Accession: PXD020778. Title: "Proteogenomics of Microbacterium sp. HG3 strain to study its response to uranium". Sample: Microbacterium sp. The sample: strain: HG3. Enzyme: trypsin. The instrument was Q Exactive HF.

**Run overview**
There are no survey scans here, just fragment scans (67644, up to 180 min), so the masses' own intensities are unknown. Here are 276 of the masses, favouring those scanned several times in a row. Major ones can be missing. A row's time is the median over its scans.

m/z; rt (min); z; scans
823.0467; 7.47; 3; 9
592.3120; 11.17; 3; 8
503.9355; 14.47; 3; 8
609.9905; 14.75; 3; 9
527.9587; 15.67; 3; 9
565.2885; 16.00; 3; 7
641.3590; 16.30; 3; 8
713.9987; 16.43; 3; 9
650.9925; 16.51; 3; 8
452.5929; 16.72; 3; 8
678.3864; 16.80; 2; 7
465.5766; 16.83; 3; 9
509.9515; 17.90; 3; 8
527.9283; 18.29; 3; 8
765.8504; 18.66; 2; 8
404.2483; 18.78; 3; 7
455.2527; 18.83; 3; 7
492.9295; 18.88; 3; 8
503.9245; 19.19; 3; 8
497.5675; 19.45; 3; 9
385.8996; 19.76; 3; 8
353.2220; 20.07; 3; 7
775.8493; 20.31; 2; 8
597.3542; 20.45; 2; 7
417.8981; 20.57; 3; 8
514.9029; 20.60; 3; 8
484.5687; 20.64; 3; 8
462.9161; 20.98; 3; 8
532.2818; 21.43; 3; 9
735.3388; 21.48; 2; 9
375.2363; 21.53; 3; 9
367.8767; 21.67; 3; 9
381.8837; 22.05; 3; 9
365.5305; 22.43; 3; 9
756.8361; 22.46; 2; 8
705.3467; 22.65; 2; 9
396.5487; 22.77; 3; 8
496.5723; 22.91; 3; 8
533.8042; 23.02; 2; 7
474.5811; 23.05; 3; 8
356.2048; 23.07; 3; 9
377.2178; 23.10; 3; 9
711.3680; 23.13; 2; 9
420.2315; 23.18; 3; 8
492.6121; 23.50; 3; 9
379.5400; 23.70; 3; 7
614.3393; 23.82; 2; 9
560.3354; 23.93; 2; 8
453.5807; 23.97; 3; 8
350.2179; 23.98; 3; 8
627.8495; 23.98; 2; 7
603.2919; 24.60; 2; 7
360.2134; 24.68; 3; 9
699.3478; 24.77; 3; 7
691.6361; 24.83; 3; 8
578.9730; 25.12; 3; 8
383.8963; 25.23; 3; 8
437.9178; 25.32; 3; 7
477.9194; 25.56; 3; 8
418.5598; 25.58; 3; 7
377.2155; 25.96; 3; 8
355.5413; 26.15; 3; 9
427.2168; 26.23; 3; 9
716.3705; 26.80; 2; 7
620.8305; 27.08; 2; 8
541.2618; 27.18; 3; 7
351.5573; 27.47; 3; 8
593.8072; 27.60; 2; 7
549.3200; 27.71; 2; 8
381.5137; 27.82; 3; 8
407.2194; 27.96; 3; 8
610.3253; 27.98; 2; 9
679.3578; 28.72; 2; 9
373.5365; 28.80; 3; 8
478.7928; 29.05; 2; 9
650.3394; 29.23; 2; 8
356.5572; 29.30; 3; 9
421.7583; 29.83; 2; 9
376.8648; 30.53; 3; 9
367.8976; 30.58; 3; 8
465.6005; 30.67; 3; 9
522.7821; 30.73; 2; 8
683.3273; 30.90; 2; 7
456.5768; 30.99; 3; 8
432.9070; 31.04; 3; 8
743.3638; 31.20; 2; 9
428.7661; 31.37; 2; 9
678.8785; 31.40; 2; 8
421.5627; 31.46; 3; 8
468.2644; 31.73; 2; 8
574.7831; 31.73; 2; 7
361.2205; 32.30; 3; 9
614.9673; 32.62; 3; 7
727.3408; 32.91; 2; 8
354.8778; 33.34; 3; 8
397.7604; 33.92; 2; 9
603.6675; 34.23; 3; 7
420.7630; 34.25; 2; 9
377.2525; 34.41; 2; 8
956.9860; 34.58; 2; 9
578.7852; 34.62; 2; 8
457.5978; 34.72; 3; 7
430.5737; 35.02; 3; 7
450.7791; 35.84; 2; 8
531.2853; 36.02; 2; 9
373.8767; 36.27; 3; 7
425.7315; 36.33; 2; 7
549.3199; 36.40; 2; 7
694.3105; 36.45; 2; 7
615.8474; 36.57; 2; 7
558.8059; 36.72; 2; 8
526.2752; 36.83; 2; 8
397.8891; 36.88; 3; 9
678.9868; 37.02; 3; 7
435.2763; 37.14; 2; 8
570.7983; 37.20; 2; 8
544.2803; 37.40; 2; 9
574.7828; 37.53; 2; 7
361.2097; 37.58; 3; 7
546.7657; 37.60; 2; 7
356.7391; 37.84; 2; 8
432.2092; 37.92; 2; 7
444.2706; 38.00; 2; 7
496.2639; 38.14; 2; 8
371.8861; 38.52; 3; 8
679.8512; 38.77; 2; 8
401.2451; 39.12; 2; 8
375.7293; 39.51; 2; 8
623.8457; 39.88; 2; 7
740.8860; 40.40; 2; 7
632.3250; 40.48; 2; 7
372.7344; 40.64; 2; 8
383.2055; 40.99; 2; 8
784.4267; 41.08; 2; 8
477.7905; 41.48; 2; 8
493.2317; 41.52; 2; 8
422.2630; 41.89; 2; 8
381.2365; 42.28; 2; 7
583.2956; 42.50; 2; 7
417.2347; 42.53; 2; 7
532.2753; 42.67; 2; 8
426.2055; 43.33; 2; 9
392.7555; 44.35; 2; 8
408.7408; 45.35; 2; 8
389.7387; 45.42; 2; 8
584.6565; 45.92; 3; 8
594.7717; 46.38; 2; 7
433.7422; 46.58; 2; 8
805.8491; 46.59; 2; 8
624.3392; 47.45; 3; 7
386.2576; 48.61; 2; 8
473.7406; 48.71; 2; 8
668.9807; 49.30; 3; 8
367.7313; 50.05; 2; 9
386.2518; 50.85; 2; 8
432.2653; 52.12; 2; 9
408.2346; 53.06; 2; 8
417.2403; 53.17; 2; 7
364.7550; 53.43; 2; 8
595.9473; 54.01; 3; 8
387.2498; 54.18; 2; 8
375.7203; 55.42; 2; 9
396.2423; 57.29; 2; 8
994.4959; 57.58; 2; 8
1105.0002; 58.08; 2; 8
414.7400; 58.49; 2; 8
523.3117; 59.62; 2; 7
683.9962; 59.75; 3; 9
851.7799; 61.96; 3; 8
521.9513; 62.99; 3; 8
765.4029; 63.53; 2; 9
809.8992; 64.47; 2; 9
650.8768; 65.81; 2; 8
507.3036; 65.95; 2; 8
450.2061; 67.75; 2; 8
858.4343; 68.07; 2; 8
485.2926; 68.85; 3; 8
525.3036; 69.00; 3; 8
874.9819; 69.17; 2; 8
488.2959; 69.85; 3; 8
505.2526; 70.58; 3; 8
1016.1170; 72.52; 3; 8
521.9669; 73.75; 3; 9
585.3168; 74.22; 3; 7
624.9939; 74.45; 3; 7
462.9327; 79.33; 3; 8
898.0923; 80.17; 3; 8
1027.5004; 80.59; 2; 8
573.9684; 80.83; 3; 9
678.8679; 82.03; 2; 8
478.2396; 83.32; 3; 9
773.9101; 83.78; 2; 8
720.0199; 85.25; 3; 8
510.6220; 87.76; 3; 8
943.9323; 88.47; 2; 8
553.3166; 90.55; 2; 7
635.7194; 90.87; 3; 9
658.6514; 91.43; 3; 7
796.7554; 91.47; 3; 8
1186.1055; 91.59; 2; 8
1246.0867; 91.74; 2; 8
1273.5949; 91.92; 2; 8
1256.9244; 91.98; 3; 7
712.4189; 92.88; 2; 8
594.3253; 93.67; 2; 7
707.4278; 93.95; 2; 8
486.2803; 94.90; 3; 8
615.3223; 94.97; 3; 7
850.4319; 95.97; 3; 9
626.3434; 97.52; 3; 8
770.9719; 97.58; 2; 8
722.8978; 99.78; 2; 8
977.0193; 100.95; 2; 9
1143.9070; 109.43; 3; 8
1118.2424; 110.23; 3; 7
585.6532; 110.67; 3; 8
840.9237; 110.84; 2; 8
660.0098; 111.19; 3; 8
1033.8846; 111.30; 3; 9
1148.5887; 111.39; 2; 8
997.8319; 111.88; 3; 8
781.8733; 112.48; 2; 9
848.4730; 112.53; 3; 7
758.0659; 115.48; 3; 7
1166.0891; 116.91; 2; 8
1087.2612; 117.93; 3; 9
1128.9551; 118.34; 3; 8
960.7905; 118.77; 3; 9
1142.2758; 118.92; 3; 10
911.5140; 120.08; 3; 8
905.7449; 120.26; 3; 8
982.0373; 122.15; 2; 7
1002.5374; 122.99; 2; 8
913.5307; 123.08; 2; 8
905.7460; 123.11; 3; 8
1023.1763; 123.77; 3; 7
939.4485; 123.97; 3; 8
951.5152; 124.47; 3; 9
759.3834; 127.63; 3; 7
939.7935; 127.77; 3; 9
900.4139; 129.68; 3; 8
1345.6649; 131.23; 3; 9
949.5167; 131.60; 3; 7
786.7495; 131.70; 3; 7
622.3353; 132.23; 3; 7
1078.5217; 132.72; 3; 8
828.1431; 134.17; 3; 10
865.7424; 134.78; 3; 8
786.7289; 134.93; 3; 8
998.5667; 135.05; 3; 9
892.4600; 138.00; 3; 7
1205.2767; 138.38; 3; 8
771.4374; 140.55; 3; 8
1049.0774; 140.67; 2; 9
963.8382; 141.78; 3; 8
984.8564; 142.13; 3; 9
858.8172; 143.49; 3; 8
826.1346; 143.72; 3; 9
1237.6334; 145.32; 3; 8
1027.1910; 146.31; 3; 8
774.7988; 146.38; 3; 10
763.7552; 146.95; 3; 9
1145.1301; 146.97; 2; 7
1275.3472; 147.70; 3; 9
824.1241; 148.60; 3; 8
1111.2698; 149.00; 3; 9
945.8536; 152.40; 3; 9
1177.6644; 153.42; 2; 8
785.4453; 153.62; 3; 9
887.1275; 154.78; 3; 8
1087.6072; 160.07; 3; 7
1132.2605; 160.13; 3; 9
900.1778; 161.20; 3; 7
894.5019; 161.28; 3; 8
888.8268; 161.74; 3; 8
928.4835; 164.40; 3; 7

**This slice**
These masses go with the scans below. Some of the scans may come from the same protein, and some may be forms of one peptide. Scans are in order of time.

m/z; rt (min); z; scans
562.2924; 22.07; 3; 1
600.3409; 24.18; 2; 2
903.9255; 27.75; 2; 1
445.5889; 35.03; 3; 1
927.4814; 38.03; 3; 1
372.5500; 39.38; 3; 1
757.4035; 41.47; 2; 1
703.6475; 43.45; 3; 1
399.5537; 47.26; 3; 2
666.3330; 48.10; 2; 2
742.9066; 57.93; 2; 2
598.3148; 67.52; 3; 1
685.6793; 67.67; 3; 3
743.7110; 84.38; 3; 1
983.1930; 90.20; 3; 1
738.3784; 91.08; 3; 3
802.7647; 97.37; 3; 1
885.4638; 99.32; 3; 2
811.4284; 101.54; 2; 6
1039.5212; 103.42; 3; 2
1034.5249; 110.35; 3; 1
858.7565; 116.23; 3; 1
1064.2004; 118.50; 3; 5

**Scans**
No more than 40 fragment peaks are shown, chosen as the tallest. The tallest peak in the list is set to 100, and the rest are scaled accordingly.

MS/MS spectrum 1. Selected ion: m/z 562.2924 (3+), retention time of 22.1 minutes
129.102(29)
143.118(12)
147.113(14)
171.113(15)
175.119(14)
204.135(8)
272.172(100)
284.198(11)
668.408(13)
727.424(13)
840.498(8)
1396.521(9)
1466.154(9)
Assigned peaks:
  175.119 y1
  272.172 y2
  668.408 b6
  840.498 b8
  284.198 internal VIA
Potential peptides:
  LRDVIAATGQSEGDPR (probable, 90%)

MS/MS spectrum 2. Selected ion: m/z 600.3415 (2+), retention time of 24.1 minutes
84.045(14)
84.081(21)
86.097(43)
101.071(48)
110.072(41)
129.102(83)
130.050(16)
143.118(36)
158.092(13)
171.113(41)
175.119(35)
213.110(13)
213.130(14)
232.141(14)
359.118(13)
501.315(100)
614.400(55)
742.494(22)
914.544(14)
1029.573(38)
Assigned peaks:
  175.119 y1
  232.141 y2
  501.315 y5
  614.400 y6
  742.494 y7
  914.544 y9
  1029.573 y10
  171.113 b2
  158.092 y1-NH3
  143.118 a2
  359.118 internal ADGD
  84.081 immonium K-NH3
  86.097 immonium L/I
Potential peptides:
  VADGDKIGLVGR (secure, 99%)
Source protein: ABC-F family ATP-binding cassette domain-containing protein (PWF71_07410, A0AAJ6AQM1, Microbacterium maritypicum)

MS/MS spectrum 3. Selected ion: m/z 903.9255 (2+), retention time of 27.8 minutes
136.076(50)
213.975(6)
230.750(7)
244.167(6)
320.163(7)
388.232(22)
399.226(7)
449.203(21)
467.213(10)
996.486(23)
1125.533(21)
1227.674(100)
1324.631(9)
Assigned peaks:
  388.232 y3
  996.486 y8
  1125.533 y9
  1324.631 y11
  320.163 b3
  136.076 immonium Y
Potential peptides:
  VGYYAQEHENLDVNR (probable, 90%)
Source protein: ABC-F family ATP-binding cassette domain-containing protein (PWF71_07410, A0AAJ6AQM1, Microbacterium maritypicum)

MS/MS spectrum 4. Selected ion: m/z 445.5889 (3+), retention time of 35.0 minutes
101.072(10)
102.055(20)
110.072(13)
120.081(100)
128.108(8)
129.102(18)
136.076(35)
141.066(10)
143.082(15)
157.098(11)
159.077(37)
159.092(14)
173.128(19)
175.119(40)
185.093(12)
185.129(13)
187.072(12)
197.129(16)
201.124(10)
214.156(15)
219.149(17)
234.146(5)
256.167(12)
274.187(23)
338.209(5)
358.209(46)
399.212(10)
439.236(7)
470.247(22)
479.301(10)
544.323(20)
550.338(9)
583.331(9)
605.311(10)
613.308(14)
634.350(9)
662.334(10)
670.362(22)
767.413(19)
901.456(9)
Assigned peaks:
  175.119 y1
  399.212 y3
  470.247 y4
  583.331 y5
  670.362 y6
  767.413 y7
  338.209 b3-NH3
  479.301 b5-H2O
  550.338 b6-H2O
  101.072 a1
  214.156 a2
  256.167 internal LAA
  110.072 immonium H
Potential peptides:
  QLLAAAPSLASHR (secure, 99%)

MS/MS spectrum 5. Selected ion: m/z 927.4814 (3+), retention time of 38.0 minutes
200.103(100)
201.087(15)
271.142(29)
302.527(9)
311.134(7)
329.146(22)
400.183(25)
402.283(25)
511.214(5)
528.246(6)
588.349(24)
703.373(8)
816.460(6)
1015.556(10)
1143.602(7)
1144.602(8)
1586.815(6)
Assigned peaks:
  402.283 y3
  588.349 y5
  703.373 y6
  816.460 y7
  1015.556 y9
  1143.602 y10
  200.103 b2
  271.142 b3
  400.183 b4
  528.246 b5
  511.214 b5-NH3
  201.087 internal AE
  311.134 internal QAE-H2O
  329.146 internal QAE
  1144.602 y10 13C
Potential peptides:
  AQAEQAVLQQQAENKQAQLDADVKR (probable, 90%)

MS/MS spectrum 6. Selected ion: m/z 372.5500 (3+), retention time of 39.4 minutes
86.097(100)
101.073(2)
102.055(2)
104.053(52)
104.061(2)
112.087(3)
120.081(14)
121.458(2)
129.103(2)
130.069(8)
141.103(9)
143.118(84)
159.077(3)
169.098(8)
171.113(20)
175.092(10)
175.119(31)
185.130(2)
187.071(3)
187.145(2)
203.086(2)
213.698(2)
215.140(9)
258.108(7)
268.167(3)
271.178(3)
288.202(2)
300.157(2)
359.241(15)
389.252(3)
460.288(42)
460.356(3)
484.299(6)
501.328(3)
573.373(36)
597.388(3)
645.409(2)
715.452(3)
Assigned peaks:
  175.119 y1
  288.202 y2
  359.241 y3
  460.288 y4
  715.452 y7
  271.178 y2-NH3
  185.130 internal AL
  86.097 immonium L/I
  104.053 immonium M
  112.087 immonium R-NH3
Potential peptides:
  M[Oxidation]PRALATALR (favoured, 80%)
  something unlisted (outside chance, 20%)
Source protein: ABC transporter permease (MTE01_18290, A0A4Y3QKS4, Microbacterium testaceum), if the peptide is right

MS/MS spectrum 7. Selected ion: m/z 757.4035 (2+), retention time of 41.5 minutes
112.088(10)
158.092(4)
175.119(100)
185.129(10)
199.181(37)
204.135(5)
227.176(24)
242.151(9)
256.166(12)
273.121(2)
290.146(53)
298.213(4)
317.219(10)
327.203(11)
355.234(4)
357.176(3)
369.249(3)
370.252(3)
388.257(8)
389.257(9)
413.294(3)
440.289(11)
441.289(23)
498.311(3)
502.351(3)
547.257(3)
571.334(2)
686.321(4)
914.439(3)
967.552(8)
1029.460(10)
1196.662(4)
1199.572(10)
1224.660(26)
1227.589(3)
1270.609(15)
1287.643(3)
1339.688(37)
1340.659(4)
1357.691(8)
Assigned peaks:
  175.119 y1
  290.146 y2
  1287.643 y11
  227.176 b2
  298.213 b3
  355.234 b4
  967.552 b9
  1224.660 b11
  1339.688 b12
  158.092 y1-NH3
  273.121 y2-NH3
  686.321 y5-NH3
  914.439 y7-NH3
  1029.460 y8-NH3
  1199.572 y10-NH3
  1270.609 y11-NH3
  199.181 a2
  1196.662 a11
  185.129 internal LA
  242.151 internal LAG
  357.176 internal AGLD
  112.088 immonium R-NH3
Potential peptides:
  LLAGLDEVRQEDR (secure, 99%)
Source protein: ABC-F family ATP-binding cassette domain-containing protein (PWF71_07410, A0AAJ6AQM1, Microbacterium maritypicum)

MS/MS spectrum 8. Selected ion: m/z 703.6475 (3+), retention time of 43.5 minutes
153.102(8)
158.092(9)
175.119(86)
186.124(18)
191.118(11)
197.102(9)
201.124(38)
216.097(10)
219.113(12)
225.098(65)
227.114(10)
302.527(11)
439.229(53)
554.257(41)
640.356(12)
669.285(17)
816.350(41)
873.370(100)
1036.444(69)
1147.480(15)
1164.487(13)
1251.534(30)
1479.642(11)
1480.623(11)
Assigned peaks:
  175.119 y1
  439.229 y3
  554.257 y4
  669.285 y5
  816.350 y6
  873.370 y7
  1036.444 y8
  1164.487 y9
  1251.534 y10
  1479.642 y12
  225.098 b2
  158.092 y1-NH3
  1147.480 y9-NH3
  197.102 a2
  186.124 internal GK
  201.124 internal LS
  216.097 internal SQ
Potential peptides:
  HSGYGKDLSQYGFDDYTR (secure, 99%)
Source protein: Gamma-aminobutyraldehyde dehydrogenase (betB, A0A4Y4B6E3, Microbacterium maritypicum)

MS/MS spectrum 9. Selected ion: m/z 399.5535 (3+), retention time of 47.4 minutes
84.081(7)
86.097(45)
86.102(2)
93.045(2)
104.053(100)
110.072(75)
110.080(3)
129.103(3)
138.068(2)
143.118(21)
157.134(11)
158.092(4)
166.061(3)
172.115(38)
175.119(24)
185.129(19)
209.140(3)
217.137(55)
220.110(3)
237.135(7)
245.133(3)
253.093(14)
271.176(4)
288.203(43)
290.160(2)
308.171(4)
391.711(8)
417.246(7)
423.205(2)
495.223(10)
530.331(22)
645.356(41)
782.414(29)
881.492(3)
Assigned peaks:
  175.119 y1
  288.203 y2
  417.246 y3
  530.331 y4
  645.356 y5
  782.414 y6
  391.711 y6++
  881.492 y7
  245.133 b2
  158.092 y1-NH3
  271.176 y2-NH3
  217.137 a2
  157.134 internal LA-CO
  185.129 internal LA
  209.140 internal VH-CO
  237.135 internal VH
  253.093 internal HD
  308.171 internal AVH
  495.223 internal HDLE
  86.097 immonium L/I
  104.053 immonium M
  110.072 immonium H
Potential peptides:
  MLAVHDLEIR (secure, 99%)
Source protein: ABC-F family ATP-binding cassette domain-containing protein (PWF71_07410, A0AAJ6AQM1, Microbacterium maritypicum)

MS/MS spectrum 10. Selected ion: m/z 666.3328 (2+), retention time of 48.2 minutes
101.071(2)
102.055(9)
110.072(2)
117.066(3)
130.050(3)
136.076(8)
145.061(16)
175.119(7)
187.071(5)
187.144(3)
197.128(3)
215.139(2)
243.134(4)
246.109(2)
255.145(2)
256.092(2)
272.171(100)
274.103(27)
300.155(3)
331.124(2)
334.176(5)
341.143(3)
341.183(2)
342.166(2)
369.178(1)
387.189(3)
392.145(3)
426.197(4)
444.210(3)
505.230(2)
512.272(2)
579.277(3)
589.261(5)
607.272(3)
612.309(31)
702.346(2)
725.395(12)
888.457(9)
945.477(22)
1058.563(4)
Assigned peaks:
  175.119 y1
  272.171 y2
  612.309 y5
  725.395 y6
  888.457 y7
  1058.563 y9
  145.061 b2
  274.103 b3
  387.189 b4
  444.210 b5
  607.272 b6
  255.145 y2-NH3
  256.092 b3-H2O
  369.178 b4-H2O
  426.197 b5-H2O
  589.261 b6-H2O
  702.346 b7-H2O
  117.066 a2
  246.109 a3
  579.277 a6
  187.071 internal GE
  215.139 internal EL-CO
  243.134 internal EL
  300.155 internal GEL
  334.176 internal LGY
  341.143 internal PQD
  101.071 immonium Q
  102.055 immonium E
  136.076 immonium Y
Potential peptides:
  SGELGYLPQDPR (secure, 99%)
Source protein: ABC-F family ATP-binding cassette domain-containing protein (PWF71_07410, A0AAJ6AQM1, Microbacterium maritypicum)

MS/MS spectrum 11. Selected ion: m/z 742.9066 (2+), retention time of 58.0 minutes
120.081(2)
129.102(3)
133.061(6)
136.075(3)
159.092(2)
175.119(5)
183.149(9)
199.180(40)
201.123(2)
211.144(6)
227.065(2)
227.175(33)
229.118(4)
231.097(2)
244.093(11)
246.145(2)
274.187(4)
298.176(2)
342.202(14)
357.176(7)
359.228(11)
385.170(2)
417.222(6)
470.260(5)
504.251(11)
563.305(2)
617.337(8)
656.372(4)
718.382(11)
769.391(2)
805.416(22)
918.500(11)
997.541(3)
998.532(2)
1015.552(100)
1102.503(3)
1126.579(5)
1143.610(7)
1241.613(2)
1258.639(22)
Assigned peaks:
  175.119 y1
  417.222 y4
  504.251 y5
  617.337 y6
  718.382 y7
  805.416 y8
  918.500 y9
  1015.552 y10
  1143.610 y11
  1258.639 y12
  227.175 b2
  342.202 b3
  470.260 b4
  997.541 y10-H2O
  998.532 y10-NH3
  1126.579 y11-NH3
  563.305 y11-H2O++
  1241.613 y12-NH3
  199.180 a2
  183.149 internal PL-CO
  201.123 internal LS
  211.144 internal PL
  229.118 internal LD
  244.093 internal DQ
  298.176 internal PLS
  357.176 internal LDQ
Potential peptides:
  ILDQPLSTLSGGQR (secure, 99%)
Source protein: ABC-F family ATP-binding cassette domain-containing protein (PWF71_07410, A0AAJ6AQM1, Microbacterium maritypicum)

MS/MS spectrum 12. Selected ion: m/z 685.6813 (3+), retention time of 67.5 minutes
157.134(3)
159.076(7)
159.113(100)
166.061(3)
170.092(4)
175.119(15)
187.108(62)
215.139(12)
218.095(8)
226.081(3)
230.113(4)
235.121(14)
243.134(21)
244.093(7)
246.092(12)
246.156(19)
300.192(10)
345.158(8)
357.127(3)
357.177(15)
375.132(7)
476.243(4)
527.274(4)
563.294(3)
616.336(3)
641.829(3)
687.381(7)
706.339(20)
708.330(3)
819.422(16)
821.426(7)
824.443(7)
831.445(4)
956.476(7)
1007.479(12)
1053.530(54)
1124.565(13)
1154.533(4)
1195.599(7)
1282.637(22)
Assigned peaks:
  175.119 y1
  246.156 y2
  476.243 y4
  706.339 y6
  819.422 y7
  956.476 y8
  1053.530 y9
  527.274 y9++
  1124.565 y10
  1195.599 y11
  1282.637 y12
  641.829 y12++
  187.108 b2
  300.192 b3
  230.113 y4-NH3++
  345.158 y6-NH3++
  159.113 a2
  159.076 internal SA
  215.139 internal IT
  218.095 internal NM-CO
  226.081 internal EN-H2O
  235.121 internal PH
  243.134 internal LE
  244.093 internal EN
  246.092 internal NM
  357.177 internal LEN
  375.132 internal ENM
Potential peptides:
  SVLENMVSAAPHITETEAR (probable, 90%)
Source protein: ABC-F family ATP-binding cassette domain-containing protein (PWF71_07410, A0AAJ6AQM1, Microbacterium maritypicum)

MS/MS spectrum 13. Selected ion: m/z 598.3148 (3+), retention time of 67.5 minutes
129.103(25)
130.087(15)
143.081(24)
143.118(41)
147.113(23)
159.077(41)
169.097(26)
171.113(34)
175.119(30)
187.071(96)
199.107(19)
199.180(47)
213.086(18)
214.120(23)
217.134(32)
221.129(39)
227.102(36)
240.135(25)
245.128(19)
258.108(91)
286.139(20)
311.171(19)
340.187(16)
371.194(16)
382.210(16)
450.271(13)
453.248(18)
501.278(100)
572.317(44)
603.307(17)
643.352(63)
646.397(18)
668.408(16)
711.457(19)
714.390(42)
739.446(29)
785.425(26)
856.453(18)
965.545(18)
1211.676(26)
Assigned peaks:
  175.119 y1
  501.278 y5
  572.317 y6
  643.352 y7
  714.390 y8
  785.425 y9
  187.071 b2
  258.108 b3
  371.194 b4
  159.077 a2
  143.081 internal AA
  169.097 internal PA
  214.120 internal AAA
  240.135 internal PAA
  311.171 internal PAAA
  382.210 internal PAAAA
  453.248 internal PAAAAA
Potential peptides:
  DAALNPAAAAAAAAAAPASAR (secure, 99%)
Probable co-eluting peptide: RLIDLGAPEIIVNNEK [z=3] - y1 147.113, y5 603.307, b6 668.408, b7 739.446, b9 965.545

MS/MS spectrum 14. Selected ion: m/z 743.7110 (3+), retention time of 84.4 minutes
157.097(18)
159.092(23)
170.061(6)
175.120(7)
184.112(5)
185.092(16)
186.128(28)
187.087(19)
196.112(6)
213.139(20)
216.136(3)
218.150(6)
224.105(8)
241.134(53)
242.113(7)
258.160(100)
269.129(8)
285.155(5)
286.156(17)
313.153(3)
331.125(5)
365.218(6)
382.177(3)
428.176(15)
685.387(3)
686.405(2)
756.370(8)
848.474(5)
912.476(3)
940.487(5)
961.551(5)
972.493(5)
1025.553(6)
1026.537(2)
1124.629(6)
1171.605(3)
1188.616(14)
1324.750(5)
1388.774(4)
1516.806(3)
Assigned peaks:
  218.150 y2
  365.218 y3
  756.370 y6
  912.476 y7
  1025.553 y8
  1188.616 y9
  1516.806 y12
  972.493 y17++
  286.156 b2
  848.474 y7-CH4SO
  1124.629 y9-CH4SO
  1171.605 y9-NH3
  940.487 y17-CH4SO++
  258.160 a2
  157.097 internal PS-CO
  185.092 internal PS
  224.105 internal PSG-H2O
  242.113 internal PSG
  313.153 internal PSGA
  331.125 internal DQS
  428.176 internal PSGAD
  159.092 immonium W
Potential peptides:
  WVPSGADQSLYLRPFM[Oxidation]FAK (probable, 90%)

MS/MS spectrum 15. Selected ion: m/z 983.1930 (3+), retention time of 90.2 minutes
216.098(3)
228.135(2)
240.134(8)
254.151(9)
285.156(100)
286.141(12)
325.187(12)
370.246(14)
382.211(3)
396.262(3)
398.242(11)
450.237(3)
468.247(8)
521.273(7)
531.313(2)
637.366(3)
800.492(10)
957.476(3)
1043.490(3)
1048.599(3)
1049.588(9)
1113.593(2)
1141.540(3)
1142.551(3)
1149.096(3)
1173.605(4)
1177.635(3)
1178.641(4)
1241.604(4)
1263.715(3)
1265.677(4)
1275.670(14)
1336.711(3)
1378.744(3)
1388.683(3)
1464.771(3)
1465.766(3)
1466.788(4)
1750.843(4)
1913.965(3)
Assigned peaks:
  531.313 y4
  800.492 y6
  1173.605 y9
  1913.965 y16
  957.476 y16++
  1113.593 y19++
  1149.096 y20++
  1275.670 y23++
  285.156 b3
  398.242 b4
  1378.744 b26-NH3++
  370.246 a4
  228.135 internal IN
  254.151 internal PGV
  325.187 internal NLP
  382.211 internal NLPG
Potential peptides:
  GINLPGVAVNVPALSEKDEEDLRWGLR (probable, 90%)

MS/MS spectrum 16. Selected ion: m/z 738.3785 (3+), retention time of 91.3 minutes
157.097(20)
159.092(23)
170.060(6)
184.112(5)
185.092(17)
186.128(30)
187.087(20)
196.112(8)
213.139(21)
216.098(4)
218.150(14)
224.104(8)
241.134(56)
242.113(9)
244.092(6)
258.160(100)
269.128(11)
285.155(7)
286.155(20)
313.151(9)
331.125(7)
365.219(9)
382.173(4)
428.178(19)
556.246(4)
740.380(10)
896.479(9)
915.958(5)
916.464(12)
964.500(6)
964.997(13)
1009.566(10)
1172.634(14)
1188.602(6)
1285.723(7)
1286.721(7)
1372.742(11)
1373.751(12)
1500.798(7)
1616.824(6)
Compared with scan 14, this peptide measures about 16.00 Da lighter. Recurring here: scan 14's b2, y2 and y3. Moved by the same mass: that scan's y6 to 740.380, y7 to 896.479, y8 to 1009.566, y9 to 1172.634, y12 to 1500.798.
Assigned peaks:
  218.150 y2
  365.219 y3
  740.380 y6
  896.479 y7
  1009.566 y8
  1172.634 y9
  1285.723 y10
  1372.742 y11
  1500.798 y12
  915.958 y16++
  964.500 y17++
  286.155 b2
  258.160 a2
  157.097 internal PS-CO
  185.092 internal PS
  216.098 internal QS
  224.104 internal PSG-H2O
  242.113 internal PSG
  244.092 internal DQ
  313.151 internal PSGA
  331.125 internal DQS
  428.178 internal PSGAD
  159.092 immonium W
  964.997 y17++ 13C
  1286.721 y10 13C
  1373.751 y11 13C
Potential peptides:
  WVPSGADQSLYLRPFMFAK (secure, 99%)

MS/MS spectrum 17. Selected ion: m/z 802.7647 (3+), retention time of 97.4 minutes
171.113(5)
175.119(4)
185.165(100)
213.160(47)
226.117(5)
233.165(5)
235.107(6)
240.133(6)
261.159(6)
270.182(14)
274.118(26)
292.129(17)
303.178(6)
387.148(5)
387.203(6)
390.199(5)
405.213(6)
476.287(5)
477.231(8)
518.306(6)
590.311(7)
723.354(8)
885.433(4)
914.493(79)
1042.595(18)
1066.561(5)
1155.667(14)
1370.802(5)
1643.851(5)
Assigned peaks:
  390.199 y4
  477.231 y5
  590.311 y6
  914.493 y10
  1042.595 y11
  1155.667 y12
  213.160 b2
  270.182 b3
  1643.851 b16-NH3
  185.165 a2
  171.113 internal LG
  226.117 internal PAG
  233.165 internal FL-CO
  235.107 internal SF
  261.159 internal FL
  274.118 internal GSF-H2O
  292.129 internal GSF
  387.148 internal GDDV
  405.213 internal LGSF
Potential peptides:
  VLGSFLFTGDDVLKPAGVLSGGEK (probable, 90%)
Source protein: ABC-F family ATP-binding cassette domain-containing protein (PWF71_07410, A0AAJ6AQM1, Microbacterium maritypicum)

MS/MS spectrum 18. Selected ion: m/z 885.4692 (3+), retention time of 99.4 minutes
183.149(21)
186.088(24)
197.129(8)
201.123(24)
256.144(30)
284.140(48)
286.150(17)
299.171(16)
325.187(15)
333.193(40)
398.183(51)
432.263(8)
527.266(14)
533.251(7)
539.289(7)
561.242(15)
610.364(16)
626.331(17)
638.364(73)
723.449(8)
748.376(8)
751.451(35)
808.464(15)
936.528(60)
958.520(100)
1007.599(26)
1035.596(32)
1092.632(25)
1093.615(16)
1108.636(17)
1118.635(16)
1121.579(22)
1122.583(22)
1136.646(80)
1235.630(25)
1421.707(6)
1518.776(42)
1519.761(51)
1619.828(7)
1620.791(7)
Assigned peaks:
  333.193 y2
  432.263 y3
  748.376 y6
  958.520 y8
  1121.579 y9
  1235.630 y10
  1421.707 y11
  1518.776 y12
  1619.828 y13
  286.150 b2
  539.289 b5
  638.364 b6
  751.451 b7
  808.464 b8
  936.528 b9
  1035.596 b10
  1136.646 b11
  1118.635 b11-H2O
  610.364 a6
  723.449 a7
  1007.599 a10
  186.088 internal GQ
  197.129 internal PV
  201.123 internal VT
  256.144 internal PW-CO
  284.140 internal PW
  299.171 internal IGQ
  325.187 internal PLN
  398.183 internal PWN
  527.266 internal PLNMA
  626.331 internal PLNMAV
  1122.583 y9 13C
Potential peptides:
  REPVGVIGQVTPWNYPLNMAVWK (secure, 99%)
Source protein: Gamma-aminobutyraldehyde dehydrogenase (betB, A0A4Y4B6E3, Microbacterium maritypicum)

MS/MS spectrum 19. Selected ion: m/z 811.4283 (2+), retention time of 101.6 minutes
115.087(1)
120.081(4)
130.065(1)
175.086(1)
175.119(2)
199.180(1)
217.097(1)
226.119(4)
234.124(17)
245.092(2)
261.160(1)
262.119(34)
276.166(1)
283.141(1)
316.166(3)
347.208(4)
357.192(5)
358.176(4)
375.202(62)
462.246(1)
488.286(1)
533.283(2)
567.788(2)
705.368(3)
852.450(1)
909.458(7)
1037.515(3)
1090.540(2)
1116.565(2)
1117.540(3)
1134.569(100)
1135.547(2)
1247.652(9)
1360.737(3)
Assigned peaks:
  175.119 y1
  276.166 y2
  462.246 y3
  533.283 y4
  705.368 y6
  909.458 y8
  1037.515 y9
  1134.569 y10
  567.788 y10++
  1247.652 y11
  1360.737 y12
  262.119 b2
  375.202 b3
  488.286 b4
  1116.565 y10-H2O
  1117.540 y10-NH3
  245.092 b2-NH3
  357.192 b3-H2O
  358.176 b3-NH3
  234.124 a2
  347.208 a3
  226.119 internal PQ
  261.160 internal FL
  283.141 internal PQG
  120.081 immonium F
Potential peptides:
  NFLIPQGFATAWTR (secure, 99%)
Source protein: 50S ribosomal protein L9 (rplI, A0ACD4B6M7, Microbacterium maritypicum)

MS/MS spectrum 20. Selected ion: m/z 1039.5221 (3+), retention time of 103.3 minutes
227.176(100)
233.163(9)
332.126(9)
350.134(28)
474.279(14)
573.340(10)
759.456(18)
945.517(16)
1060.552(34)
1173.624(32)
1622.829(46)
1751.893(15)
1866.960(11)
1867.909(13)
Assigned peaks:
  474.279 y3
  573.340 y4
  759.456 y6
  945.517 y8
  1060.552 y9
  1173.624 y10
  1622.829 y14
  1751.893 y15
  227.176 b2
  332.126 internal FSD-H2O
  350.134 internal FSD
Potential peptides:
  ILFSDAQTM[Oxidation]ILDEPTNHLDADSVVWLR via the M+1 peak (uncertain, 55%)
  ILFSDAETM[Oxidation]ILDEPTNHLDADSVVWLR (outside chance, 30%)
The fragments do not clearly separate these candidates.
Source protein: a variant or close relative of ABC-F family ATP-binding cassette domain-containing protein (PWF71_07410, A0AAJ6AQM1, Microbacterium maritypicum), if the peptide is right

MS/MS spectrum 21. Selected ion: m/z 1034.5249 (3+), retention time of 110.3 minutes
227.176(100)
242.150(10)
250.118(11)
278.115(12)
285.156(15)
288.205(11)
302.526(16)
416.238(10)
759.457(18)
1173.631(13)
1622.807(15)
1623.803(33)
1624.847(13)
Assigned peaks:
  288.205 y2
  759.457 y6
  1173.631 y10
  227.176 b2
Potential peptides:
  ILFSDAQTMILDEPTNHLDADSVVWLR via the M+2 peak (uncertain, 50%)
  ILFSDAQTMILDEPTN[Deamidated]HLDADSVVWLR via the M+1 peak (outside chance, 5%)
  something unlisted (uncertain, 45%)
A deamidated peptide is hard to tell from a heavier isotope of the unmodified one.
Source protein: a variant or close relative of ABC-F family ATP-binding cassette domain-containing protein (PWF71_07410, A0AAJ6AQM1, Microbacterium maritypicum), if the peptide is right

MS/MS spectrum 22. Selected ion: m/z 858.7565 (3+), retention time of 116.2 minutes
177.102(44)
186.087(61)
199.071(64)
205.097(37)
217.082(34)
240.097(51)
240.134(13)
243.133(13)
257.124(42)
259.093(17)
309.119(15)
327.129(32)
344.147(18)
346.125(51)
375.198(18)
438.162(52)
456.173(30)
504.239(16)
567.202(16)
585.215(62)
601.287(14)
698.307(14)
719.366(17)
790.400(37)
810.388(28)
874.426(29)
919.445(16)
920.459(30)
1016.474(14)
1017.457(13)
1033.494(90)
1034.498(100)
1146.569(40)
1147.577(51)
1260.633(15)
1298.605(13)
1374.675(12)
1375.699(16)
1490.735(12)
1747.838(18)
Assigned peaks:
  375.198 y3
  504.239 y4
  719.366 y6
  790.400 y7
  919.445 y8
  1033.494 y9
  1146.569 y10
  1374.675 y12
  186.087 b2
  257.124 b3
  1016.474 y9-NH3
  240.097 b3-NH3
  327.129 b4-NH3
  456.173 b5-NH3
  585.215 b6-NH3
  810.388 b8-H2O
  199.071 internal SE-H2O
  217.082 internal SE
  243.133 internal EL
  259.093 internal EE
  344.147 internal LDD
  346.125 internal SEE
  1034.498 y9 13C
  1147.577 y10 13C
Potential peptides:
  QGASEELIGSLDDLINEASKEAER (probable, 90%)

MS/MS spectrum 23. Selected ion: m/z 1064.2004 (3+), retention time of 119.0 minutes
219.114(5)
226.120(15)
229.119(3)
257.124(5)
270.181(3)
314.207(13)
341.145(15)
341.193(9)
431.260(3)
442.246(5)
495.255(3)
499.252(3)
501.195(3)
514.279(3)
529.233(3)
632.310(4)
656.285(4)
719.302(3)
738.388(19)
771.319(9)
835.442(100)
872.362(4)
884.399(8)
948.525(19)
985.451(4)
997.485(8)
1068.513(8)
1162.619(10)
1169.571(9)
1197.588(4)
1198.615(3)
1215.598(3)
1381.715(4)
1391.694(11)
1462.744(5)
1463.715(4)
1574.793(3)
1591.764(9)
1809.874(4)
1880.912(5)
Assigned peaks:
  341.193 y3
  442.246 y4
  738.388 y7
  835.442 y8
  948.525 y9
  1162.619 y11
  1391.694 y13
  1591.764 y15
  1809.874 y17
  1880.912 y18
  314.207 b3
  1197.588 b11
  1381.715 b13
  219.114 internal AF
  226.120 internal PQ
  229.119 internal VE
  341.145 internal PQD
  495.255 internal PPQAT
  632.310 internal PPQATH
  656.285 internal PQDSVE
Potential peptides:
  VITPQDSVEDLIAFAEANDVDLPPQATHGK (probable, 90%)

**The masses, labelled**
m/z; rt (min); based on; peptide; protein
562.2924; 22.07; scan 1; LRDVIAATGQSEGDPR; -
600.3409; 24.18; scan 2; VADGDKIGLVGR; ABC-F family ATP-binding cassette domain-containing protein (A0AAJ6AQM1)
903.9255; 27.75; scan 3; VGYYAQEHENLDVNR; ABC-F family ATP-binding cassette domain-containing protein (A0AAJ6AQM1)
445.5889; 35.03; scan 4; QLLAAAPSLASHR; -
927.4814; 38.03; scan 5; AQAEQAVLQQQAENKQAQLDADVKR; -
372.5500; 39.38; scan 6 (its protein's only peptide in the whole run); M[Oxidation]PRALATALR (uncertain); ABC transporter permease (A0A4Y3QKS4), if the peptide is right (rests on one peptide)
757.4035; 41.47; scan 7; LLAGLDEVRQEDR; ABC-F family ATP-binding cassette domain-containing protein (A0AAJ6AQM1)
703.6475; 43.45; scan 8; HSGYGKDLSQYGFDDYTR; betB
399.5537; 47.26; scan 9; MLAVHDLEIR; ABC-F family ATP-binding cassette domain-containing protein (A0AAJ6AQM1)
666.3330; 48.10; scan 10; SGELGYLPQDPR; ABC-F family ATP-binding cassette domain-containing protein (A0AAJ6AQM1)
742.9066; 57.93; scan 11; ILDQPLSTLSGGQR; ABC-F family ATP-binding cassette domain-containing protein (A0AAJ6AQM1)
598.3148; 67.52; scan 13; DAALNPAAAAAAAAAAPASAR; -
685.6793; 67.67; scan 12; SVLENMVSAAPHITETEAR; ABC-F family ATP-binding cassette domain-containing protein (A0AAJ6AQM1)
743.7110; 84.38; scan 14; WVPSGADQSLYLRPFM[Oxidation]FAK; -
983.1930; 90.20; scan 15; GINLPGVAVNVPALSEKDEEDLRWGLR; -
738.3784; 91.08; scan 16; WVPSGADQSLYLRPFMFAK; -
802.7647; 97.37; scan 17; VLGSFLFTGDDVLKPAGVLSGGEK; ABC-F family ATP-binding cassette domain-containing protein (A0AAJ6AQM1)
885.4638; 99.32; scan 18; REPVGVIGQVTPWNYPLNMAVWK; betB
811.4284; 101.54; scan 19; NFLIPQGFATAWTR; rplI
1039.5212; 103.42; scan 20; ILFSDAQTM[Oxidation]ILDEPTNHLDADSVVWLR via the M+1 peak (uncertain); a variant or close relative of ABC-F family ATP-binding cassette domain-containing protein (A0AAJ6AQM1), if the peptide is right
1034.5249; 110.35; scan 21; ILFSDAQTMILDEPTNHLDADSVVWLR via the M+2 peak (only a guess); a variant or close relative of ABC-F family ATP-binding cassette domain-containing protein (A0AAJ6AQM1), if the peptide is right
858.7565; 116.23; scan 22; QGASEELIGSLDDLINEASKEAER; -
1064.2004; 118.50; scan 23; VITPQDSVEDLIAFAEANDVDLPPQATHGK; -

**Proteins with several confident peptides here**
- Scans 2, 3, 7, 9, 10, 11, 12 and 17: 8 peptides of ABC-F family ATP-binding cassette domain-containing protein (PWF71_07410, A0AAJ6AQM1, Microbacterium maritypicum). These scans cover residues 1-10, 24-35, 61-72, 151-164, 297-309, 390-423 and 425-448 of its 532 residues. Scans 20 and 21 may belong here too.
- Scans 8 and 18: 2 peptides of Gamma-aminobutyraldehyde dehydrogenase (betB, A0A4Y4B6E3, Microbacterium maritypicum). These scans cover residues 146-168 and 457-474 of its 483 residues.